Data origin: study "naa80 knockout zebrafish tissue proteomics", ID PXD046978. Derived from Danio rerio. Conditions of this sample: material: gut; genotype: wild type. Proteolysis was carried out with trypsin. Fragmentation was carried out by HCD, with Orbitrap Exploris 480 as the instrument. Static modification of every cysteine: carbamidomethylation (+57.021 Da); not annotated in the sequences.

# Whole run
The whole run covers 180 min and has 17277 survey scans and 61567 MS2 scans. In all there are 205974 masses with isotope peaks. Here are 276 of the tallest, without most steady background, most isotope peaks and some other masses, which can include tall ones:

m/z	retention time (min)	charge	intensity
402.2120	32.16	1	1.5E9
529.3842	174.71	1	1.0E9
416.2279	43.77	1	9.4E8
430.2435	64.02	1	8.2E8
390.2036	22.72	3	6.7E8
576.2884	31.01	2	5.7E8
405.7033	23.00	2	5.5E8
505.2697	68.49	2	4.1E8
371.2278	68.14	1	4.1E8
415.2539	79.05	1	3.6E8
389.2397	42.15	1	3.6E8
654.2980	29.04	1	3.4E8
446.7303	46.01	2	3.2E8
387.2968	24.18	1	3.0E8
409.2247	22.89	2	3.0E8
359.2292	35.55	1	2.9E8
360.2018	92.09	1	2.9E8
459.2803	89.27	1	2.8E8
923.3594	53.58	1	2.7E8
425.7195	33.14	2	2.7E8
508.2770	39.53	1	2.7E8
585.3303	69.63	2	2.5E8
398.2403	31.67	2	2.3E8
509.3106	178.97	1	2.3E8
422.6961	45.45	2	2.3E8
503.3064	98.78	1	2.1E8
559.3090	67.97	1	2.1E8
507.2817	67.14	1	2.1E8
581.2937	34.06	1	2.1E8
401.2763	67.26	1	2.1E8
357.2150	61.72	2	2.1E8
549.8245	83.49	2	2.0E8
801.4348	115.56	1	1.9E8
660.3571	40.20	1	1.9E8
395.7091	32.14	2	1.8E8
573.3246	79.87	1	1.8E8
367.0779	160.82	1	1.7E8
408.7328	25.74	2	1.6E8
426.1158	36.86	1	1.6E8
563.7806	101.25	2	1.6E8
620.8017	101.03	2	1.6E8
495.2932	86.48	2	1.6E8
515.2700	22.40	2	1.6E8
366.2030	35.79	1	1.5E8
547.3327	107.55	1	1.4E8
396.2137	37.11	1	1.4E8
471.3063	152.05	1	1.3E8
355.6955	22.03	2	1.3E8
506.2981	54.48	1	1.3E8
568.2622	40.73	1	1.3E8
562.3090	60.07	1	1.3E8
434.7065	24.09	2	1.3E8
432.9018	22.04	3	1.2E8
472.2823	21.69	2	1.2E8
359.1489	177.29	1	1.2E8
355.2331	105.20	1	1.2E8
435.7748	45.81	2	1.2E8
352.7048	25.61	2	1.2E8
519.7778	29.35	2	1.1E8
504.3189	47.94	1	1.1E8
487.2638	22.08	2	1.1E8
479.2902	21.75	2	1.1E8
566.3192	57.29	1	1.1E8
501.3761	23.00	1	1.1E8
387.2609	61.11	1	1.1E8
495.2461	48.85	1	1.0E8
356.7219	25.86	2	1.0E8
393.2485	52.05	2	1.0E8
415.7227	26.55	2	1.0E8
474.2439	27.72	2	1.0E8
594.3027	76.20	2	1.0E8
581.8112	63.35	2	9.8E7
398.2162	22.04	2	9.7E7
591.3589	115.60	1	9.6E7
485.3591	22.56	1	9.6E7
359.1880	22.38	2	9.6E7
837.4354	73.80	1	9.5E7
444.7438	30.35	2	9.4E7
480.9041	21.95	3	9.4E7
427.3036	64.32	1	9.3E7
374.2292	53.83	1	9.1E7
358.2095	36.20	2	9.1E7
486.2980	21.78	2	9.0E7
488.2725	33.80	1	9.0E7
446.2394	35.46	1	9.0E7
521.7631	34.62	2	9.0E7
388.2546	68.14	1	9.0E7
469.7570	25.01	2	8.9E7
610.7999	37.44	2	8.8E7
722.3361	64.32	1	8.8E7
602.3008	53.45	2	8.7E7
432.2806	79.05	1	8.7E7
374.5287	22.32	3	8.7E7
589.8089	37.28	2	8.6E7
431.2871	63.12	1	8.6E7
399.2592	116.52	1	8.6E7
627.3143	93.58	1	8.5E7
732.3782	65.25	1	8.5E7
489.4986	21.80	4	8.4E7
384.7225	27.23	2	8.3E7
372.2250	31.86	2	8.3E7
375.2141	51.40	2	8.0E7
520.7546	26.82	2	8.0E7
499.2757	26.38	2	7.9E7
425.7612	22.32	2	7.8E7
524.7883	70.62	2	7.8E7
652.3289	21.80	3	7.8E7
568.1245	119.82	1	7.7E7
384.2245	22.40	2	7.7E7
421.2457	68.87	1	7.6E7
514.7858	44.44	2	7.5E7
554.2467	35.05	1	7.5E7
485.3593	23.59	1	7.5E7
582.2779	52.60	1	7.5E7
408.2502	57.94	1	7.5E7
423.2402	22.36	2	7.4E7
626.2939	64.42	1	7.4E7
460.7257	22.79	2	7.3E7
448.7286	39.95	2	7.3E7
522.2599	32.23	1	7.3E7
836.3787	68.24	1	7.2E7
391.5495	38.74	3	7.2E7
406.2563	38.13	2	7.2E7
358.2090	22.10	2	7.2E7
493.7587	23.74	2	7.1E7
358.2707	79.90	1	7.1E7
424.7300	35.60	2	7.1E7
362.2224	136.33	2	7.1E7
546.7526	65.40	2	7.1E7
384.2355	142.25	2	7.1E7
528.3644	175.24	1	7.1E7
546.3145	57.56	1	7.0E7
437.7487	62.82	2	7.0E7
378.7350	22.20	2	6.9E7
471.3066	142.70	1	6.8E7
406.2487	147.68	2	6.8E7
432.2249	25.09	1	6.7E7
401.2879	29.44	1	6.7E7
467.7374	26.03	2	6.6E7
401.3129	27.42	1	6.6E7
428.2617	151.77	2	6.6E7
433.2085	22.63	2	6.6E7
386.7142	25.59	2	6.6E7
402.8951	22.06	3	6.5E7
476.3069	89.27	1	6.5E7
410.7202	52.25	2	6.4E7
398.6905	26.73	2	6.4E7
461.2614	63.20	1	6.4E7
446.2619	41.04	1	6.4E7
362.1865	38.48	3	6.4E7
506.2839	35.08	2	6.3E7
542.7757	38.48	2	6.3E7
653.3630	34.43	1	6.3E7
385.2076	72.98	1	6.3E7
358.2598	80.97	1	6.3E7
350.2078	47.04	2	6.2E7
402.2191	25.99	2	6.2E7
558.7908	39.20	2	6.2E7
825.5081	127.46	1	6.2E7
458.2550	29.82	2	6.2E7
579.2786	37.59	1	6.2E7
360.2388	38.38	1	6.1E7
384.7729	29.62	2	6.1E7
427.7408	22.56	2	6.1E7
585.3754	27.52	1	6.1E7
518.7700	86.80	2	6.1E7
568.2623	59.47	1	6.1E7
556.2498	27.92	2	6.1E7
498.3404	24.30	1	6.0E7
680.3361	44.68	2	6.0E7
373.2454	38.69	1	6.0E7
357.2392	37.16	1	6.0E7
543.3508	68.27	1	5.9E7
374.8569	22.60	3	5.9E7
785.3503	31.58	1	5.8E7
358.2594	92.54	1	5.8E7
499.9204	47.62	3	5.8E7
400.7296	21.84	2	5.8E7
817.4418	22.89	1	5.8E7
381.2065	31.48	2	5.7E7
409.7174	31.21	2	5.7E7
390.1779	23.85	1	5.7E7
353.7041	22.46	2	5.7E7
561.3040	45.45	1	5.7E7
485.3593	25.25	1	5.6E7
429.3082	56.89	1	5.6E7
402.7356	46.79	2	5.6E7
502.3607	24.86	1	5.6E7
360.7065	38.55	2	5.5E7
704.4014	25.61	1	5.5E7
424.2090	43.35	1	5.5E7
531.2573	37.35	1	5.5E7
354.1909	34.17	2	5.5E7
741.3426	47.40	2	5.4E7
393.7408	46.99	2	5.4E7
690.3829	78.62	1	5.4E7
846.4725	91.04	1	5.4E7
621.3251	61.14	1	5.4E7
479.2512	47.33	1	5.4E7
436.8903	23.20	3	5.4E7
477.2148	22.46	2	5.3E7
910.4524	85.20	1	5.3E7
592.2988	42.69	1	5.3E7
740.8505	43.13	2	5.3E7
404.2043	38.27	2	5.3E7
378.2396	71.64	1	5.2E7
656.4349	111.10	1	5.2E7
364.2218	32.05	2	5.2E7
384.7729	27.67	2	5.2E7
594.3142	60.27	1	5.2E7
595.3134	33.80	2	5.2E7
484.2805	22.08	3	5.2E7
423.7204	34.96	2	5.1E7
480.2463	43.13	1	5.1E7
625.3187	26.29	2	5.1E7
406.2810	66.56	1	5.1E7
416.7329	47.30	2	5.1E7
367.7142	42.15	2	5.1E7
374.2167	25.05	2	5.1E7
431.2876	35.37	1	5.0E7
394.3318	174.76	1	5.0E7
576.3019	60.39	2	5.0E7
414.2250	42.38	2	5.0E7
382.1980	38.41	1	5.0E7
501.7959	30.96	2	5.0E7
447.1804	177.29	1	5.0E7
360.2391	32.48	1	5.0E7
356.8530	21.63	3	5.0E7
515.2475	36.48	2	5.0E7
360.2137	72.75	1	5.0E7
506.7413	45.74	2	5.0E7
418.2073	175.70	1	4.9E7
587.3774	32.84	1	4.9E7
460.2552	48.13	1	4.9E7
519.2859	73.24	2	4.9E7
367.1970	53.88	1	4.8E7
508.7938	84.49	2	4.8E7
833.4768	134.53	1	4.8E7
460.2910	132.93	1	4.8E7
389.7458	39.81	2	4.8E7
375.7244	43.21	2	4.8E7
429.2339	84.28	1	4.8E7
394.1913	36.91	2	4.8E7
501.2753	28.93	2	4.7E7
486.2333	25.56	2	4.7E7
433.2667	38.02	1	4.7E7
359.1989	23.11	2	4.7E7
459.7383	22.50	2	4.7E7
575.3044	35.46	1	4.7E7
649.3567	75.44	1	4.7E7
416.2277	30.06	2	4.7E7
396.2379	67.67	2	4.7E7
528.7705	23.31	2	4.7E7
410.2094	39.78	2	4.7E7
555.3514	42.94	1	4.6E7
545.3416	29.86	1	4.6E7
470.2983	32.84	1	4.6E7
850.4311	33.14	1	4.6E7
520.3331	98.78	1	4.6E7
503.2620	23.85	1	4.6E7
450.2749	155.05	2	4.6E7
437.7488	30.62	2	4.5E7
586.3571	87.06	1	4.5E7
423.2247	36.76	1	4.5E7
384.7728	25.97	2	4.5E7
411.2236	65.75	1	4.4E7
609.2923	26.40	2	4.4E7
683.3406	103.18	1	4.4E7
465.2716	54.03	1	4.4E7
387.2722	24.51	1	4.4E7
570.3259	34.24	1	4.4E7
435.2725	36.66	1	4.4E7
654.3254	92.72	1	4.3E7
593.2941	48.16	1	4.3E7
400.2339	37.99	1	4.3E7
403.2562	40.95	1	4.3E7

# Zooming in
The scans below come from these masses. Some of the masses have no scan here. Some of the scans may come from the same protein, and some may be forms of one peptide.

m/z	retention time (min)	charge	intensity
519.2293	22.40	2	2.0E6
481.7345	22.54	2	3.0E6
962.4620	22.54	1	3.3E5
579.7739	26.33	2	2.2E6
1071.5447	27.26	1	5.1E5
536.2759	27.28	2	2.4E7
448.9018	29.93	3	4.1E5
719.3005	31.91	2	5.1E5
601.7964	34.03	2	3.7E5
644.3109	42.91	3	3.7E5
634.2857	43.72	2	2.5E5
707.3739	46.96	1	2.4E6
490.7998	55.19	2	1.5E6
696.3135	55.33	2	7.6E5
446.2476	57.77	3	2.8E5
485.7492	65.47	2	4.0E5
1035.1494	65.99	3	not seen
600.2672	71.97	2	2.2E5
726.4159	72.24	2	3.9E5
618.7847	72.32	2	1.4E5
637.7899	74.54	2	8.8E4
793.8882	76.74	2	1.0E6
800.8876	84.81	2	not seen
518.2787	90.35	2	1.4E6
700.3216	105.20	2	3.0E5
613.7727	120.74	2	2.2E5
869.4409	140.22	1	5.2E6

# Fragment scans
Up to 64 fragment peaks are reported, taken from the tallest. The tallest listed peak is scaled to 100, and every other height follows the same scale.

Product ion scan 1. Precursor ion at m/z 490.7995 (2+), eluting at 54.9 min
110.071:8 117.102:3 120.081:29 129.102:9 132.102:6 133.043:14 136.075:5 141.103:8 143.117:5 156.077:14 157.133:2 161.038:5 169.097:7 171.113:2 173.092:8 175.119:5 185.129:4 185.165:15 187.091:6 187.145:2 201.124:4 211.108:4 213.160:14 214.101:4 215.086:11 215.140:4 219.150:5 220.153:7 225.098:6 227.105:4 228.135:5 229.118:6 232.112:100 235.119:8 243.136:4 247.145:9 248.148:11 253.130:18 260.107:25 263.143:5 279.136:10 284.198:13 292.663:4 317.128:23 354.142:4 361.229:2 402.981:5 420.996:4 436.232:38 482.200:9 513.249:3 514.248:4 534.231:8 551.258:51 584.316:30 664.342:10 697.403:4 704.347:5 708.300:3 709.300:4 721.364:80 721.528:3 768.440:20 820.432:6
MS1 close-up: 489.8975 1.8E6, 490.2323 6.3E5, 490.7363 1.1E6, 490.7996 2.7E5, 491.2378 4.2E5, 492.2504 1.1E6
Putative peptide: VLALPQPSR (confidence 50%)
Source protein: Microsomal glutathione S-transferase 1 (mgst1.2, B0R1E9), if the peptide is right
Explained peaks:
ion	m/z
y1+	175.119
y5+	584.316
y5++	292.663
y6+	697.403
y7+	768.440
b2+	213.160
b3+	284.198
a2+	185.165

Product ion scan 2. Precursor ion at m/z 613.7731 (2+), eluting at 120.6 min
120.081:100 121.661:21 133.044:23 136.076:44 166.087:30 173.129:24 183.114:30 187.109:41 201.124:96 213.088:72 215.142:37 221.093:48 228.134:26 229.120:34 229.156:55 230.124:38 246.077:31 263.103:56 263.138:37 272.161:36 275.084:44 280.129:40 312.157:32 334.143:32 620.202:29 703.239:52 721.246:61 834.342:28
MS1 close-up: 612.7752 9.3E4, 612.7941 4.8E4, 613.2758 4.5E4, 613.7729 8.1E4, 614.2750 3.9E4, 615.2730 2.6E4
Putative peptide: NCETDTIINF (confidence 99%)
Source protein: SEC24 homolog C, COPII coat complex component (sec24c, A0A0R4IAZ9)
Explained peaks:
ion	m/z
y1+	166.087
y2+	280.129
b2+	275.084
b5+	620.202
b6+	721.246
b7+	834.342
y2-NH3+	263.103
b6-H2O+	703.239
immonium F	120.081
immonium C(cam)	133.044

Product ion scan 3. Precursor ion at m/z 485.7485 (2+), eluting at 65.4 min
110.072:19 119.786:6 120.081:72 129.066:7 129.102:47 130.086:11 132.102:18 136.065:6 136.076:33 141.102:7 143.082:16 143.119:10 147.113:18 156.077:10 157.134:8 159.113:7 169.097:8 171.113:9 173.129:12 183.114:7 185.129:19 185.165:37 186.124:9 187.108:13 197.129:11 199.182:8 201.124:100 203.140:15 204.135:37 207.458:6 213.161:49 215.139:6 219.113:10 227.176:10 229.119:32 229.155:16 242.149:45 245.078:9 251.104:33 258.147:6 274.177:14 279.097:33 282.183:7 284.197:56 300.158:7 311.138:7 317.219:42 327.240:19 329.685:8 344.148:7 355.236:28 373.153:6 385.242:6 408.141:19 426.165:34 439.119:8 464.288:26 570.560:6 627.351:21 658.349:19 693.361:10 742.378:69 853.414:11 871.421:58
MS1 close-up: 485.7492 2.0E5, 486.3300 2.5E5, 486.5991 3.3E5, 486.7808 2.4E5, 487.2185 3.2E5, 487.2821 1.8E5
Putative peptide: VEDYFLGK (confidence 99%)
Source protein: Aminopeptidase (erap1b, A0A8M1PE71)
Explained peaks:
ion	m/z
y1+	147.113
y2+	204.135
y3+	317.219
y4+	464.288
y5+	627.351
y6+	742.378
y7+	871.421
b2+	229.119
b3+	344.148
y1-H2O+	129.102
y1-NH3+	130.086
y2-H2O+	186.124
y2-NH3+	187.108
y7-H2O+	853.414
a2+	201.124
internal-LG-CO	143.119
internal-LG	171.113
internal-ED	245.078
internal-DY-CO	251.104
internal-DY	279.097
internal-YF	311.138
internal-EDY	408.141
internal-DYF	426.165
immonium F	120.081
immonium Y	136.076

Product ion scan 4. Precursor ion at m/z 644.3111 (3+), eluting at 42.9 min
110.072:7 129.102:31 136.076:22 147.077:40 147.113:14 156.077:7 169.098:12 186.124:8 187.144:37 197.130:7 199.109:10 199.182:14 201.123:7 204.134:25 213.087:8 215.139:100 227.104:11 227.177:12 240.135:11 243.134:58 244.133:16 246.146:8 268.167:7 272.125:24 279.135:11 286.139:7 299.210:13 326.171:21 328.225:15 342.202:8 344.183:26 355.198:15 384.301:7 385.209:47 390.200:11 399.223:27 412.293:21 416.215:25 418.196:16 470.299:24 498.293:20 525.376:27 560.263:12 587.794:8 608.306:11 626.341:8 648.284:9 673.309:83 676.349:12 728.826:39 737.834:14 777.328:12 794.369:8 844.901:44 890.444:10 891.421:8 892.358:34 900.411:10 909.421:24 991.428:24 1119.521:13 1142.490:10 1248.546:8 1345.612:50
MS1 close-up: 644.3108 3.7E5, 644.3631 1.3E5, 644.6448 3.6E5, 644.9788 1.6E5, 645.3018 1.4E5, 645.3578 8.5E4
Putative peptide: IETLEPEKVDEEEGEGK (confidence 99%)
Source protein: Protein phosphatase 1 regulatory subunit 12A (ppp1r12a, Q6DRG7)
Explained peaks:
ion	m/z
y1+	147.113
y2+	204.134
y4+	390.200
y6+	648.284
y7+	777.328
y8+	892.358
y9+	991.428
y10+	1119.521
y10++	560.263
y12+	1345.612
y12++	673.309
y13++	737.834
y14++	794.369
y15++	844.901
y16++	909.421
b2+	243.134
b3+	344.183
y1-H2O+	129.102
y2-H2O+	186.124
y13-H2O++	728.826
y16-H2O++	900.411
b3-H2O+	326.171
a2+	215.139
internal-EP-CO	199.109
internal-EP	227.104
internal-PEK	355.198

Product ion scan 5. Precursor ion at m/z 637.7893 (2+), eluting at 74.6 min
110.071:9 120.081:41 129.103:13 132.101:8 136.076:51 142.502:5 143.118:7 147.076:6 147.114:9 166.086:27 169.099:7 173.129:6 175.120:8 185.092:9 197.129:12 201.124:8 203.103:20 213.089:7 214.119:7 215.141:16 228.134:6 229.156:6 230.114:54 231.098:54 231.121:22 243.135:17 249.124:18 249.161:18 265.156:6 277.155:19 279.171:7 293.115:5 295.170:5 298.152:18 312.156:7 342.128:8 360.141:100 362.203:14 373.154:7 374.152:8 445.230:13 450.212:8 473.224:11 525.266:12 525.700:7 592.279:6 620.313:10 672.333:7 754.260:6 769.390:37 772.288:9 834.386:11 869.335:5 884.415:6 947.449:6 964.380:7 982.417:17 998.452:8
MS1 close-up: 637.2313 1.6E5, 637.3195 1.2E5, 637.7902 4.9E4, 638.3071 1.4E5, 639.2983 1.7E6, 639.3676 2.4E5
Putative peptide: EFNDPFYGGTK (confidence 98%)
Source protein: Claudin 15-like b isoform X1 (cldn15lb, A0AB32T3I7)
Explained peaks:
ion	m/z
y1+	147.114
y4+	362.203
y5+	525.266
y6+	672.333
y7+	769.390
y8+	884.415
y9+	998.452
y1-H2O+	129.103
b3-H2O+	373.154
a2+	249.124
immonium F	120.081
immonium Y	136.076

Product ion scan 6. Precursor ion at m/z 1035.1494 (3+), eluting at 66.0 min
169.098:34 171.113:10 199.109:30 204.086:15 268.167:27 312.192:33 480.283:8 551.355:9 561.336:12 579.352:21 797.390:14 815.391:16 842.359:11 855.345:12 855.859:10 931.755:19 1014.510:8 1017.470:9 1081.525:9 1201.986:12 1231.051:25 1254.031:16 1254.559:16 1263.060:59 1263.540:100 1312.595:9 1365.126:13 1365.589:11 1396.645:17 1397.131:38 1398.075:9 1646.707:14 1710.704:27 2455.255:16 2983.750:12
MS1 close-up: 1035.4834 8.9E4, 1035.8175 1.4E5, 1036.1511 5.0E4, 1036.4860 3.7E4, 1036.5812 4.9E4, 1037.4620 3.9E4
Putative peptide: TPIPAVPGSTNTGTVPTPDKDSDSM(ox)ETEDK (confidence 60%)
Source protein: 26S proteasome non-ATPase regulatory subunit 1 (psmd1, F1QK93), if the peptide is right
Explained peaks:
ion	m/z
y7+	855.345
y15+	1710.704
y15++	855.859
y24++	1263.060
y25++	1312.595
y27++	1396.645
b2+	199.109
b3+	312.192
b5+	480.283
b6+	579.352
y15-CH4SO+	1646.707
y24-CH4SO++	1231.051
y24-H2O++	1254.031
b6-H2O+	561.336
a2+	171.113
a6+	551.355
internal-PAV	268.167

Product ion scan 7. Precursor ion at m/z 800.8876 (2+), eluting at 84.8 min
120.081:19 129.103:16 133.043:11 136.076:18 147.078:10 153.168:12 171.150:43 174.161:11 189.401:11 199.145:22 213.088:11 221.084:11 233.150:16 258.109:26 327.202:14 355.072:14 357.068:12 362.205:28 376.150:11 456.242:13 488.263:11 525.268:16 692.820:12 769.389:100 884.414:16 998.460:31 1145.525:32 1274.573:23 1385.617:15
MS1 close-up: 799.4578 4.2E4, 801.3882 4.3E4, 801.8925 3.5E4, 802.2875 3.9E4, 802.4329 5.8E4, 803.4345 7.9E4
Relative to scan 5, the neutral mass is about 326.20 Da heavier. Recurring here: scan 5's y4+, y5+, y7+, y8+ and y9+.
Putative peptide: VVQEFNDPFYGGTK (confidence 99%)
Source protein: Claudin 15-like b isoform X1 (cldn15lb, A0AB32T3I7)
Explained peaks:
ion	m/z
y4+	362.205
y5+	525.268
y7+	769.389
y8+	884.414
y9+	998.460
y10+	1145.525
y11+	1274.573
b2+	199.145
b3+	327.202
b4+	456.242
y1-H2O+	129.103
y12-NH3+	1385.617
y12-H2O++	692.820
a2+	171.150
internal-DP	213.088
internal-QE	258.109
immonium F	120.081
immonium Y	136.076

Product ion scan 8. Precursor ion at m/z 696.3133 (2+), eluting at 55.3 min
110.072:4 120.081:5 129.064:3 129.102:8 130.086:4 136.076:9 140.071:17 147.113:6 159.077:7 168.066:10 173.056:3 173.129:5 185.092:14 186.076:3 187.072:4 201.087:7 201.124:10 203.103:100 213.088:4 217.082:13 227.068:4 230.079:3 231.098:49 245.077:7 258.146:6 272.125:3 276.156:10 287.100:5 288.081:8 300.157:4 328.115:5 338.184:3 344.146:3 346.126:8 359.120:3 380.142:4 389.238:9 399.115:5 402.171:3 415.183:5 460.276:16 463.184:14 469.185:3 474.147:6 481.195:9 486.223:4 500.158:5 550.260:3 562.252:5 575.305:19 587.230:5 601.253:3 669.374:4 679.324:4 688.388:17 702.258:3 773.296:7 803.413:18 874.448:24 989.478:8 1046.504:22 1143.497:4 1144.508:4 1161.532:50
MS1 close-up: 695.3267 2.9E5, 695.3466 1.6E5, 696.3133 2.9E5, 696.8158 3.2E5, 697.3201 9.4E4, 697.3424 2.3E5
Putative peptide: TEDGDADIDALEK (confidence 99%)
Source protein: Signal recognition particle receptor subunit beta (srprb, Q6DGW3)
Explained peaks:
ion	m/z
y1+	147.113
y2+	276.156
y3+	389.238
y4+	460.276
y5+	575.305
y6+	688.388
y7+	803.413
y8+	874.448
y9+	989.478
y10+	1046.504
y11+	1161.532
b2+	231.098
b3+	346.126
y1-H2O+	129.102
y1-NH3+	130.086
y2-H2O+	258.146
y11-NH3+	1144.508
b2-H2O+	213.088
b3-H2O+	328.115
b5-H2O+	500.158
a2+	203.103
internal-DA-CO	159.077
internal-DG	173.056
internal-DA	187.072
internal-ED-CO	217.082
internal-ED-H2O	227.068
internal-ED	245.077
internal-DGD	288.081
internal-ADI	300.157
internal-DID	344.146
internal-DGDA	359.120
internal-DADI	415.183

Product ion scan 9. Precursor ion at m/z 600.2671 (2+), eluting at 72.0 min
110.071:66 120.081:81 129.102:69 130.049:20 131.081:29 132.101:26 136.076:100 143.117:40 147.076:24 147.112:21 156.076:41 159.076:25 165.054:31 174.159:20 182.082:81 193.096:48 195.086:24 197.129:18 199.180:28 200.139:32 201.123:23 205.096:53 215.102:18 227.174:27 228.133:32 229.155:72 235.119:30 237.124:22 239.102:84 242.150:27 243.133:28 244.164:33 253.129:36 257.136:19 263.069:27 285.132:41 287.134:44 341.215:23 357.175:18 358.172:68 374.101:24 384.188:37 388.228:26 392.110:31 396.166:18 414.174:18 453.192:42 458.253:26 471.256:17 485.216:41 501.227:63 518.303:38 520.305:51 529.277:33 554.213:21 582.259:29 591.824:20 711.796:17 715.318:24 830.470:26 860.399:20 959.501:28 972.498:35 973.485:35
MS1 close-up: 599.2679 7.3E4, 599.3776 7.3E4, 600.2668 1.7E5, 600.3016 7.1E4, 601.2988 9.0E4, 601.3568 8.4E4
Putative peptide: SAQAIEDM(ox)VGY (confidence 99%)
Source protein: 26S proteasome non-ATPase regulatory subunit 1 (psmd1, F1QK93)
Explained peaks:
ion	m/z
y1+	182.082
y2+	239.102
b2+	159.076
b3+	287.134
b4+	358.172
b5+	471.256
b7+	715.318
a2+	131.081
internal-EDM(ox)-H2O	374.101
internal-EDM(ox)	392.110
immonium Y	136.076

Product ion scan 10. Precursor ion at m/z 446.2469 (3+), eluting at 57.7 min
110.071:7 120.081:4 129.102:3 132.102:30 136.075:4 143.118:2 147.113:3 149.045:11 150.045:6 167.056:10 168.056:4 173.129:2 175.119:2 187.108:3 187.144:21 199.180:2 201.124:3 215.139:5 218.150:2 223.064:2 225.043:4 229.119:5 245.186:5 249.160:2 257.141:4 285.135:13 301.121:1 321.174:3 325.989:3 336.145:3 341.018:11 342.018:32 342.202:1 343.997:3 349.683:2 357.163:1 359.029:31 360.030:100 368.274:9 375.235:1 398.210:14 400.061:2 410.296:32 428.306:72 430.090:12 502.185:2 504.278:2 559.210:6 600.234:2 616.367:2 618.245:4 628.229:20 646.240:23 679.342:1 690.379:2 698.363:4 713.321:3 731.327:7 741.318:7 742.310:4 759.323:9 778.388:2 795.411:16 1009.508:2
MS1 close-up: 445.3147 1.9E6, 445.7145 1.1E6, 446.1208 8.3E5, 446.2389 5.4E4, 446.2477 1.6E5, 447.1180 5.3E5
Putative peptide: TLIDVPGHESLR (confidence 90%)
Source protein: Signal recognition particle receptor subunit beta (srprb, Q6DGW3)
Explained peaks:
ion	m/z
y1+	175.119
y3+	375.235
y4+	504.278
y5++	321.174
y6+	698.363
y6++	349.683
y7+	795.411
y7++	398.210
y9+	1009.508
b2+	215.139
y7-NH3+	778.388
a2+	187.144
immonium H	110.071

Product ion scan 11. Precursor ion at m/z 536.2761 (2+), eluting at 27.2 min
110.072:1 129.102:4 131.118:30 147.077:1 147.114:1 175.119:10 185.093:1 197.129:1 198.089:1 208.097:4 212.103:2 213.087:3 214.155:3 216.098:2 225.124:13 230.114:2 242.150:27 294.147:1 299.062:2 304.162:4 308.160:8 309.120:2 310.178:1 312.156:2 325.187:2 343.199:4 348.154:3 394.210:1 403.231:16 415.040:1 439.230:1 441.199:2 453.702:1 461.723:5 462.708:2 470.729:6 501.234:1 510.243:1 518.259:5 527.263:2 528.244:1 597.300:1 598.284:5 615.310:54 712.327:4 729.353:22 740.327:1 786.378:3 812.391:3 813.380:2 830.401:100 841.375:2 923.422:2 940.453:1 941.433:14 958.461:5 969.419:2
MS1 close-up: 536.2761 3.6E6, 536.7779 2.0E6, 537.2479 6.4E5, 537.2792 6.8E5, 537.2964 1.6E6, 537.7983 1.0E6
Putative peptide: LQTNPDVER (confidence 99%)
Source protein: Microsomal glutathione S-transferase 1 (mgst1.2, B0R1E9)
Explained peaks:
ion	m/z
y1+	175.119
y2+	304.162
y3+	403.231
y4+	518.259
y5+	615.310
y5++	308.160
y6+	729.353
y7+	830.401
y8+	958.461
b2+	242.150
b3+	343.199
y4-NH3+	501.234
y5-H2O+	597.300
y5-NH3+	598.284
y6-NH3+	712.327
y7-H2O+	812.391
y7-NH3+	813.380
y8-H2O+	940.453
y8-NH3+	941.433
y8-H2O++	470.729
b2-NH3+	225.124
b3-H2O+	325.187
b4-H2O+	439.230
a2+	214.155
internal-PD-CO	185.093
internal-TN-H2O	198.089
internal-NP	212.103
internal-PD	213.087
internal-TN	216.098
internal-QT	230.114
internal-PDV	312.156
internal-PDVE	441.199

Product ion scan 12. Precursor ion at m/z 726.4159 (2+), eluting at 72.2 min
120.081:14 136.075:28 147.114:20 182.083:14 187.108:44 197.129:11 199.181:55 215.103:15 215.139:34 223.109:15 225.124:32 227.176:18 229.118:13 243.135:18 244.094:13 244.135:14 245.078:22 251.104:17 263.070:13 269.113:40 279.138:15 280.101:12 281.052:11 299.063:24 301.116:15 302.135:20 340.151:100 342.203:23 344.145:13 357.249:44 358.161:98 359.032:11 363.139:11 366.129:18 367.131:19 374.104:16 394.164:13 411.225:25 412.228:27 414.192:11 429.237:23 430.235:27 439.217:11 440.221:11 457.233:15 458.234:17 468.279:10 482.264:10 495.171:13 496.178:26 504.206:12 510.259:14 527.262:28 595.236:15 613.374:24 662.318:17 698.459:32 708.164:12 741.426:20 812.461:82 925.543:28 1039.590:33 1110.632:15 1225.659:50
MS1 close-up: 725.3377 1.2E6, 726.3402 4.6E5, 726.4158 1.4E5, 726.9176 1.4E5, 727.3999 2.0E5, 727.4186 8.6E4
Putative peptide: LLDANIAQQQPLK (confidence 99%)
Source protein: Aminopeptidase (erap1b, A0A8M1PE71)
Explained peaks:
ion	m/z
y1+	147.114
y3+	357.249
y5+	613.374
y6+	741.426
y7+	812.461
y8+	925.543
y9+	1039.590
y10+	1110.632
y11+	1225.659
b2+	227.176
b3+	342.203
y4-NH3+	468.279
b5-NH3+	510.259
a2+	199.181
internal-DAN	301.116

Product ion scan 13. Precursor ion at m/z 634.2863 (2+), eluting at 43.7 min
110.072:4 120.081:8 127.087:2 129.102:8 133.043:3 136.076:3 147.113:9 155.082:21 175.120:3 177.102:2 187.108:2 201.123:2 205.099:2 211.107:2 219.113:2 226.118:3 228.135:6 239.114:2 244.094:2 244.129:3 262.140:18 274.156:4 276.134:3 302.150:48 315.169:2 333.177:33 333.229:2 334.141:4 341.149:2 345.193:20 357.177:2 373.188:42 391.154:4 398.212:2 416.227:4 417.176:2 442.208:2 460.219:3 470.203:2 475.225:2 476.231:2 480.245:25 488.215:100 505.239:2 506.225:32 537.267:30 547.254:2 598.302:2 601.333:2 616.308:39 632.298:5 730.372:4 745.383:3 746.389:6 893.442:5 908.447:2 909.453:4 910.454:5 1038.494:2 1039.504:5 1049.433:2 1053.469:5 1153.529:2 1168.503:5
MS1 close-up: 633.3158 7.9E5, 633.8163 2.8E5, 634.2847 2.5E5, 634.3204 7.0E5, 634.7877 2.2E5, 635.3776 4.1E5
Putative peptide: VDCYERPELS (confidence 90%)
Source protein: SEC24 homolog C, COPII coat complex component (sec24c, A0A0R4IAZ9)
Explained peaks:
ion	m/z
y5+	601.333
y6+	730.372
y7+	893.442
y8+	1053.469
y9+	1168.503
b8+	1049.433
y2-H2O+	201.123
y6-NH3++	357.177
a2+	187.108
immonium C(cam)	133.043
immonium Y	136.076

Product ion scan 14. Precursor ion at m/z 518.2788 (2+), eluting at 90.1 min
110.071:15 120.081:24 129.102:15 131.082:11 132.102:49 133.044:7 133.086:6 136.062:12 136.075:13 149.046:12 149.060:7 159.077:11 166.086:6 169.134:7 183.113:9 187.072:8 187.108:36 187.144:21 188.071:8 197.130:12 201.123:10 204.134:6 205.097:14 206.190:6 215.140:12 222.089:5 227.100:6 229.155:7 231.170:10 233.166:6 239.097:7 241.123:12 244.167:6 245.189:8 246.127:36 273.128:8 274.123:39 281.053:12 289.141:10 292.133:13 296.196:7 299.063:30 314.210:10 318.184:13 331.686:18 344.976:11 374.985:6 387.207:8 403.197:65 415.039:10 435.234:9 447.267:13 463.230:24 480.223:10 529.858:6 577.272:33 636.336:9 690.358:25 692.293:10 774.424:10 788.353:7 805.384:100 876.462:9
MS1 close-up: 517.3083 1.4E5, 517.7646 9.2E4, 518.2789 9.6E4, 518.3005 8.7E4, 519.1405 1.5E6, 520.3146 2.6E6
Putative peptide: unassigned

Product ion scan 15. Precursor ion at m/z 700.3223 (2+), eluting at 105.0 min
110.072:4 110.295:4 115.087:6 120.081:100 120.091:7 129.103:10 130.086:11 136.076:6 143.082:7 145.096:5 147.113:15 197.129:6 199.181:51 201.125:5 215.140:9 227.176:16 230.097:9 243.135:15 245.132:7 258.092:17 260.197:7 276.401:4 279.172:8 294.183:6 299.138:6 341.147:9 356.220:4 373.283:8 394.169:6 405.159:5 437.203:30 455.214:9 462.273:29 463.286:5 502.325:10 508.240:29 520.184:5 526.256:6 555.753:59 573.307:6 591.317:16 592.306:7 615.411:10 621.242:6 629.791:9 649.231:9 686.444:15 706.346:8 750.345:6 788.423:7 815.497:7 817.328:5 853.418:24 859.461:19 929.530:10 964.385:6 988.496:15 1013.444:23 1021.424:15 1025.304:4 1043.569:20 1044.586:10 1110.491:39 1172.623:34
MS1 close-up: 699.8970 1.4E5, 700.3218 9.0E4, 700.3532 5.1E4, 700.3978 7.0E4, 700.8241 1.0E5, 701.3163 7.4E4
Putative peptide: AAFPCFDEPAFK (confidence 99%)
Source protein: Aminopeptidase (erap1b, A0A8M1PE71)
Explained peaks:
ion	m/z
y1+	147.113
y2+	294.183
y4+	462.273
y5+	591.317
y6+	706.346
y7+	853.418
y8+	1013.444
y9+	1110.491
y9++	555.753
b2+	143.082
y1-H2O+	129.103
y1-NH3+	130.086
y5-H2O+	573.307
a2+	115.087
internal-FPC	405.159
internal-PCFD	520.184
internal-PCFDE	649.231
immonium F	120.081

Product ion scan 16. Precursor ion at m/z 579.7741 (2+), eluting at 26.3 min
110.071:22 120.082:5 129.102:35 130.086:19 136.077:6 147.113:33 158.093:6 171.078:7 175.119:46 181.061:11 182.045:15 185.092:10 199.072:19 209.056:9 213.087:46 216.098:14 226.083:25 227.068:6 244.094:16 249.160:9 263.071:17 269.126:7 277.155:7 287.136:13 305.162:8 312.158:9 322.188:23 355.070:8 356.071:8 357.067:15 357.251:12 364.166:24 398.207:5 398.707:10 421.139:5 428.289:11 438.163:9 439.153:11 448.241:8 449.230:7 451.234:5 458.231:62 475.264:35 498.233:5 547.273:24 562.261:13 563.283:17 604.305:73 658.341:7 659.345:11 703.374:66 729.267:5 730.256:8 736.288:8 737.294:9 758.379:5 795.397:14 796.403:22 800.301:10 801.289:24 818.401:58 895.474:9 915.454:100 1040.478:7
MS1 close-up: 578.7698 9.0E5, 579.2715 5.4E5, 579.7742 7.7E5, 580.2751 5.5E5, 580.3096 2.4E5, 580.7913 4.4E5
Putative peptide: ENPDVESNVR (confidence 99%)
Source protein: SEC24 homolog C, COPII coat complex component (sec24c, A0A0R4IAZ9)
Explained peaks:
ion	m/z
y1+	175.119
y4+	475.264
y5+	604.305
y6+	703.374
y7+	818.401
y8+	915.454
y8++	458.231
b2+	244.094
y1-NH3+	158.093
y8-H2O++	449.230
b2-H2O+	226.083
b2-NH3+	227.068
b4-H2O+	438.163
a2+	216.098
internal-PD-CO	185.092
internal-PD	213.087
internal-PDV	312.158
Further peaks fit a co-eluting peptide: DM(ox)VHDDAPLK (2+), giving y1+ 147.113, b2+ 263.071, y3+ 357.251, y4+ 428.289, y6+ 658.341, y7+ 795.397

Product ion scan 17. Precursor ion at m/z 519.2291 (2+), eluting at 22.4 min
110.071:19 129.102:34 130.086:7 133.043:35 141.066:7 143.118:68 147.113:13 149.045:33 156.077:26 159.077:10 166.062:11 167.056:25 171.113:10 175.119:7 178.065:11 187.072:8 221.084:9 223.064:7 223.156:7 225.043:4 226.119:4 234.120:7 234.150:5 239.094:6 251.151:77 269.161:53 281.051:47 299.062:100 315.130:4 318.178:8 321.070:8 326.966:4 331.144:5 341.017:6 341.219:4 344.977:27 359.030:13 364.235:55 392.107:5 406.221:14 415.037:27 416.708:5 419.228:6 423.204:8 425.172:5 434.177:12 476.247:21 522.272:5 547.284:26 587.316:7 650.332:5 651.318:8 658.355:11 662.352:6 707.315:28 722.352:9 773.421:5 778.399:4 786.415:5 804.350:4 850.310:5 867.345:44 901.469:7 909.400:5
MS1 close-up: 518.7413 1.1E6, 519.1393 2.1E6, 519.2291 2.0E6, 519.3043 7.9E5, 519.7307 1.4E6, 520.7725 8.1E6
Putative peptide: GICCAGTGNK (confidence 99%)
Source protein: 26S proteasome non-ATPase regulatory subunit 1 (psmd1, F1QK93)
Explained peaks:
ion	m/z
y1+	147.113
y3+	318.178
y4+	419.228
y5+	476.247
y6+	547.284
y7+	707.315
y8+	867.345
y8++	434.177
b2+	171.113
b3+	331.144
y1-H2O+	129.102
y1-NH3+	130.086
y8-H2O++	425.172
a2+	143.118
internal-CCA	392.107
immonium C(cam)	133.043

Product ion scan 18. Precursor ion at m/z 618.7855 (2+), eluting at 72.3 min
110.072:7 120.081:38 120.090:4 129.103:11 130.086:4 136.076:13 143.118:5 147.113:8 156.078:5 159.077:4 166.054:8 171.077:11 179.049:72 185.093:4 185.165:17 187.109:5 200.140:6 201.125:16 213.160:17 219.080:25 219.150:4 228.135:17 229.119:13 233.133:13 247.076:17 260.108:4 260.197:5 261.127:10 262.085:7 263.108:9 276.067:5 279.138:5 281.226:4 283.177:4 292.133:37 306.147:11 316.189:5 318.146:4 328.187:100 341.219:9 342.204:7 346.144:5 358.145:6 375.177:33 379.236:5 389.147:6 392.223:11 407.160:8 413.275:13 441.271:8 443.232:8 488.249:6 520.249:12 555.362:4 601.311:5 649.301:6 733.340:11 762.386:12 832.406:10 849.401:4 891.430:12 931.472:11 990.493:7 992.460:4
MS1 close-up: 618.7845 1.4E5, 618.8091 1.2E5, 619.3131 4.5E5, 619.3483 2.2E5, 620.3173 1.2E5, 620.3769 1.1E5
Putative peptide: DMVELENQMK (confidence 99%)
Source protein: Aminopeptidase (erap1b, A0A8M1PE71)
Explained peaks:
ion	m/z
y1+	147.113
y4+	520.249
y5+	649.301
y6+	762.386
y7+	891.430
y8+	990.493
b2+	247.076
b3+	346.144
y1-H2O+	129.103
y1-NH3+	130.086
y2-NH3+	261.127
a2+	219.080
a3+	318.146

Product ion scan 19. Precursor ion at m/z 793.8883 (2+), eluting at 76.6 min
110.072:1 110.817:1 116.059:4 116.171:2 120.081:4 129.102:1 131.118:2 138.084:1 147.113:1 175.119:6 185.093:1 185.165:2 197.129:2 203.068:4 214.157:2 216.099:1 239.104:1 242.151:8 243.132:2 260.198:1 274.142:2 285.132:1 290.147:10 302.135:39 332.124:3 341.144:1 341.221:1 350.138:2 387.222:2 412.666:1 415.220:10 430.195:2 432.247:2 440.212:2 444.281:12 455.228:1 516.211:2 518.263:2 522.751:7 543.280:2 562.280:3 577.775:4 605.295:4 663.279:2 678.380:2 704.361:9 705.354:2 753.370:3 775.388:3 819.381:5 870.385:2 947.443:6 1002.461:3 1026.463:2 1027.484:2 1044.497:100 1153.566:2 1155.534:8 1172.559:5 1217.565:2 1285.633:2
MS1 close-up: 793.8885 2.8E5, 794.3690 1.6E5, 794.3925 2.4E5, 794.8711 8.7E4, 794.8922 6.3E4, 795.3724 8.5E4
Putative peptide: SDVLQPGADVSLDDR (confidence 99%)
Source protein: SEC24 homolog C, COPII coat complex component (sec24c, A0A0R4IAZ9)
Explained peaks:
ion	m/z
y1+	175.119
y2+	290.147
y4+	518.263
y5+	605.295
y6+	704.361
y7+	819.381
y9+	947.443
y10+	1044.497
y10++	522.751
y11+	1172.559
y12+	1285.633
b2+	203.068
b3+	302.135
b4+	415.220
b5+	543.280
y10-NH3+	1027.484
y11-NH3+	1155.534
y11-H2O++	577.775
a3+	274.142
a4+	387.222
internal-LQ-CO	214.157
internal-LQ	242.151
internal-PGAD	341.144
internal-VLQ	341.221
internal-PGADV	440.212

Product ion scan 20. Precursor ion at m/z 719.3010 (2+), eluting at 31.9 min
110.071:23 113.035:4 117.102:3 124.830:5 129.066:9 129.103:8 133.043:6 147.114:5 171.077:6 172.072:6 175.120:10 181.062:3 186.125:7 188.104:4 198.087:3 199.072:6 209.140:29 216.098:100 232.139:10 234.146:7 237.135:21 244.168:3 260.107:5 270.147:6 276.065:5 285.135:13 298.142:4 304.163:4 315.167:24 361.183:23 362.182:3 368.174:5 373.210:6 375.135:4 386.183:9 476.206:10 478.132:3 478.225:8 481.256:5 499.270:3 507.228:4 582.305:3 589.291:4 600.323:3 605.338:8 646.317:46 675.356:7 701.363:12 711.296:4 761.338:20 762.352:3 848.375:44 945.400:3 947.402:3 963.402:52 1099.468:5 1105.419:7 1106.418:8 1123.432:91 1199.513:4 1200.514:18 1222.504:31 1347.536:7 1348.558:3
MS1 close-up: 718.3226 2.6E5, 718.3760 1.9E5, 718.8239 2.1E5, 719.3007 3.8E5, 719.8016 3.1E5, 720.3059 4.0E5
Putative peptide: TNVCDSDGLDEGR (confidence 99%)
Source protein: Aminopeptidase (erap1b, A0A8M1PE71)
Explained peaks:
ion	m/z
y1+	175.120
y2+	232.139
y3+	361.183
y4+	476.206
y5+	589.291
y6+	646.317
y7+	761.338
y8+	848.375
y9+	963.402
y10+	1123.432
y11+	1222.504
b2+	216.098
b3+	315.167
y9-H2O+	945.400
y10-H2O+	1105.419
b2-H2O+	198.087
b2-NH3+	199.072
b3-NH3+	298.142
a2+	188.104
internal-VC	260.107
internal-CD	276.065
internal-VCD	375.135
immonium C(cam)	133.043
y10-H2O+ 13C	1106.418

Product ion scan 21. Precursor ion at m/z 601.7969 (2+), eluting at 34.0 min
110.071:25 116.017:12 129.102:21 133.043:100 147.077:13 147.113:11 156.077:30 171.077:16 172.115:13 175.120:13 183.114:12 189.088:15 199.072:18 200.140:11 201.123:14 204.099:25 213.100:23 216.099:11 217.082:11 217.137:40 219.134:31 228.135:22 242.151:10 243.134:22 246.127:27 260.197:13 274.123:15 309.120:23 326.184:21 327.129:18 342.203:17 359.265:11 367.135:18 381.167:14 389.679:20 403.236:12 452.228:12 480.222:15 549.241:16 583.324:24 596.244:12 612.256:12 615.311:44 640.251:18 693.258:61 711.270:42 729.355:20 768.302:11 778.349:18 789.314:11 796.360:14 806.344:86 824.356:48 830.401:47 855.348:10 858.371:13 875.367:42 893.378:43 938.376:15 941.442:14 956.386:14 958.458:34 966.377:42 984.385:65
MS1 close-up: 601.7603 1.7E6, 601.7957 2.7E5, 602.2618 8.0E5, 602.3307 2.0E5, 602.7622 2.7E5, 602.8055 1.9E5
Against scan 11, the neutral mass is about 131.04 Da heavier. Shared peaks include that scan's y1+, y3+, y5+, y6+, y7+ and y8+.
Putative peptide: MLQTNPDVER (confidence 90%)
Source protein: Microsomal glutathione S-transferase 1 (mgst1.2, B0R1E9)
Explained peaks:
ion	m/z
y1+	175.120
y3+	403.236
y5+	615.311
y6+	729.355
y7+	830.401
y8+	958.458
y8-NH3+	941.442
a2+	217.137

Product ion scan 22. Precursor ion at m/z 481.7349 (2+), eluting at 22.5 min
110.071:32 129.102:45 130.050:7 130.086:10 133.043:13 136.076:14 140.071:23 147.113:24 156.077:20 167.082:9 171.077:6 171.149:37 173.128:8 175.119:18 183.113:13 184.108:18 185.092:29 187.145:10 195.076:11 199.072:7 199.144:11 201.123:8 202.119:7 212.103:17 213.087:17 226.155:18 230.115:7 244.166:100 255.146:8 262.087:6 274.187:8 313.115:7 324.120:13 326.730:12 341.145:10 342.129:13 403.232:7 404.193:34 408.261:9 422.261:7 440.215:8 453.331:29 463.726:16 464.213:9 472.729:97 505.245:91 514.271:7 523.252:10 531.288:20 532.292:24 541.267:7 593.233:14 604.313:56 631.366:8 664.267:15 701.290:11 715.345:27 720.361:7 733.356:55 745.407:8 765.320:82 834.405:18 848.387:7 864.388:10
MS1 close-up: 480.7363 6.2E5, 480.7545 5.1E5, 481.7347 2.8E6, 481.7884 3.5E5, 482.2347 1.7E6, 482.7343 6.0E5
Putative peptide: QTEVTCPK (confidence 99%)
Source protein: 26S proteasome non-ATPase regulatory subunit 1 (psmd1, F1QK93)
Explained peaks:
ion	m/z
y1+	147.113
y2+	244.166
y3+	404.193
y4+	505.245
y5+	604.313
y6+	733.356
y7+	834.405
b2+	230.115
y1-H2O+	129.102
y1-NH3+	130.086
y2-H2O+	226.155
y6-H2O+	715.345
b2-H2O+	212.103
b2-NH3+	213.087
b3-H2O+	341.145
b3-NH3+	342.129
b4-H2O+	440.215
b5-H2O+	541.267
b6-H2O+	701.290
a2+	202.119
prec-H2O++	472.729
internal-VT-CO	173.128
internal-VT-H2O	183.113
internal-VT	201.123
internal-TC	262.087
immonium C(cam)	133.043

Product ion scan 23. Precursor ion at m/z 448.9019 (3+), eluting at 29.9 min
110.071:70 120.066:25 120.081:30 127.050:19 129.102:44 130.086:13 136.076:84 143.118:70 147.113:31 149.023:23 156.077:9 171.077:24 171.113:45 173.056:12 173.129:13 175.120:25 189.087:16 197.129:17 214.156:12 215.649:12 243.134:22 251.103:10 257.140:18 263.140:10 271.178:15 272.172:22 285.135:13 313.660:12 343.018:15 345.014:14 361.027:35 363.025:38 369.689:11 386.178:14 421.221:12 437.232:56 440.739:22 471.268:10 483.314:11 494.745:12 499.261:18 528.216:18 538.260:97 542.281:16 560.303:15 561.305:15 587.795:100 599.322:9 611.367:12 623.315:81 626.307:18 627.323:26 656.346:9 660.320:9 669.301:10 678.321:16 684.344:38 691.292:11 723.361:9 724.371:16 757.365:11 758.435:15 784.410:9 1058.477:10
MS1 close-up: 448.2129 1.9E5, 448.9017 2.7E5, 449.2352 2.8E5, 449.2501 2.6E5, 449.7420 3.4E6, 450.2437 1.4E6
Putative peptide: VAVSDVNDDVRR (confidence 99%)
Source protein: 26S proteasome non-ATPase regulatory subunit 1 (psmd1, F1QK93)
Explained peaks:
ion	m/z
y1+	175.120
y3++	215.649
y7++	437.232
y8++	494.745
y9++	538.260
y10++	587.795
y11++	623.315
b2+	171.113
y6-NH3+	757.365
y9-NH3+	1058.477
a2+	143.118

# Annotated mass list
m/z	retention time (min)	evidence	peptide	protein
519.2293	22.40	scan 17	GICCAGTGNK	psmd1
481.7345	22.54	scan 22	QTEVTCPK	psmd1
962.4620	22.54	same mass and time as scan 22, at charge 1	QTEVTCPK	psmd1
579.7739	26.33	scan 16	ENPDVESNVR	sec24c
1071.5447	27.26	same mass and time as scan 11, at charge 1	LQTNPDVER	mgst1.2
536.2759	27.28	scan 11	LQTNPDVER	mgst1.2
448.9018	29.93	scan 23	VAVSDVNDDVRR	psmd1
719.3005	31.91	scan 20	TNVCDSDGLDEGR	erap1b
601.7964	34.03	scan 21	MLQTNPDVER	mgst1.2
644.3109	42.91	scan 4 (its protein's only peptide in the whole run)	IETLEPEKVDEEEGEGK	ppp1r12a (rests on one peptide)
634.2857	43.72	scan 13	VDCYERPELS	sec24c
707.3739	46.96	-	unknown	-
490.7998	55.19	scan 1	VLALPQPSR (uncertain)	mgst1.2, if the peptide is right
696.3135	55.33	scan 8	TEDGDADIDALEK	srprb
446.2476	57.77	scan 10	TLIDVPGHESLR	srprb
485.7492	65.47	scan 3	VEDYFLGK	erap1b
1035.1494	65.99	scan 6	TPIPAVPGSTNTGTVPTPDKDSDSM(ox)ETEDK (uncertain)	psmd1, if the peptide is right
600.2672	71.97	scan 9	SAQAIEDM(ox)VGY	psmd1
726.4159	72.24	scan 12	LLDANIAQQQPLK	erap1b
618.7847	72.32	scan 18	DMVELENQMK	erap1b
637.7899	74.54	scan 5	EFNDPFYGGTK	cldn15lb
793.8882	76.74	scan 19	SDVLQPGADVSLDDR	sec24c
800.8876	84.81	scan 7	VVQEFNDPFYGGTK	cldn15lb
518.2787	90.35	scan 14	unknown	-
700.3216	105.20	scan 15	AAFPCFDEPAFK	erap1b
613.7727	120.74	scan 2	NCETDTIINF	sec24c
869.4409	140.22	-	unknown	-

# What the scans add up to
- Scans 2, 13, 16 and 19: 4 peptides of SEC24 homolog C, COPII coat complex component (sec24c, A0A0R4IAZ9). These scans cover residues 677-686, 743-752, 1047-1056 and 1120-1134 of its 1300 residues.
- Scans 3, 12, 15, 18 and 20: 5 peptides of Aminopeptidase (erap1b, A0A8M1PE71). These scans cover residues 100-112, 181-192, 408-415, 495-507 and 708-717 of its 963 residues.
- Scans 5 and 7: 2 peptides of Claudin 15-like b isoform X1 (cldn15lb, A0AB32T3I7). These scans cover residues 143-156 of its 222 residues.
- Scans 8 and 10: 2 peptides of Signal recognition particle receptor subunit beta (srprb, Q6DGW3). These scans cover residues 110-121 and 249-261 of its 266 residues.
- Scans 9, 17, 22 and 23: 4 peptides of 26S proteasome non-ATPase regulatory subunit 1 (psmd1, F1QK93). These scans cover residues 526-536, 606-617, 658-667 and 699-706 of its 964 residues. Scan 6 may belong here too.
- Scans 11 and 21: 2 peptides of Microsomal glutathione S-transferase 1 (mgst1.2, B0R1E9). These scans cover residues 59-68 of its 152 residues. Scan 1 may belong here too.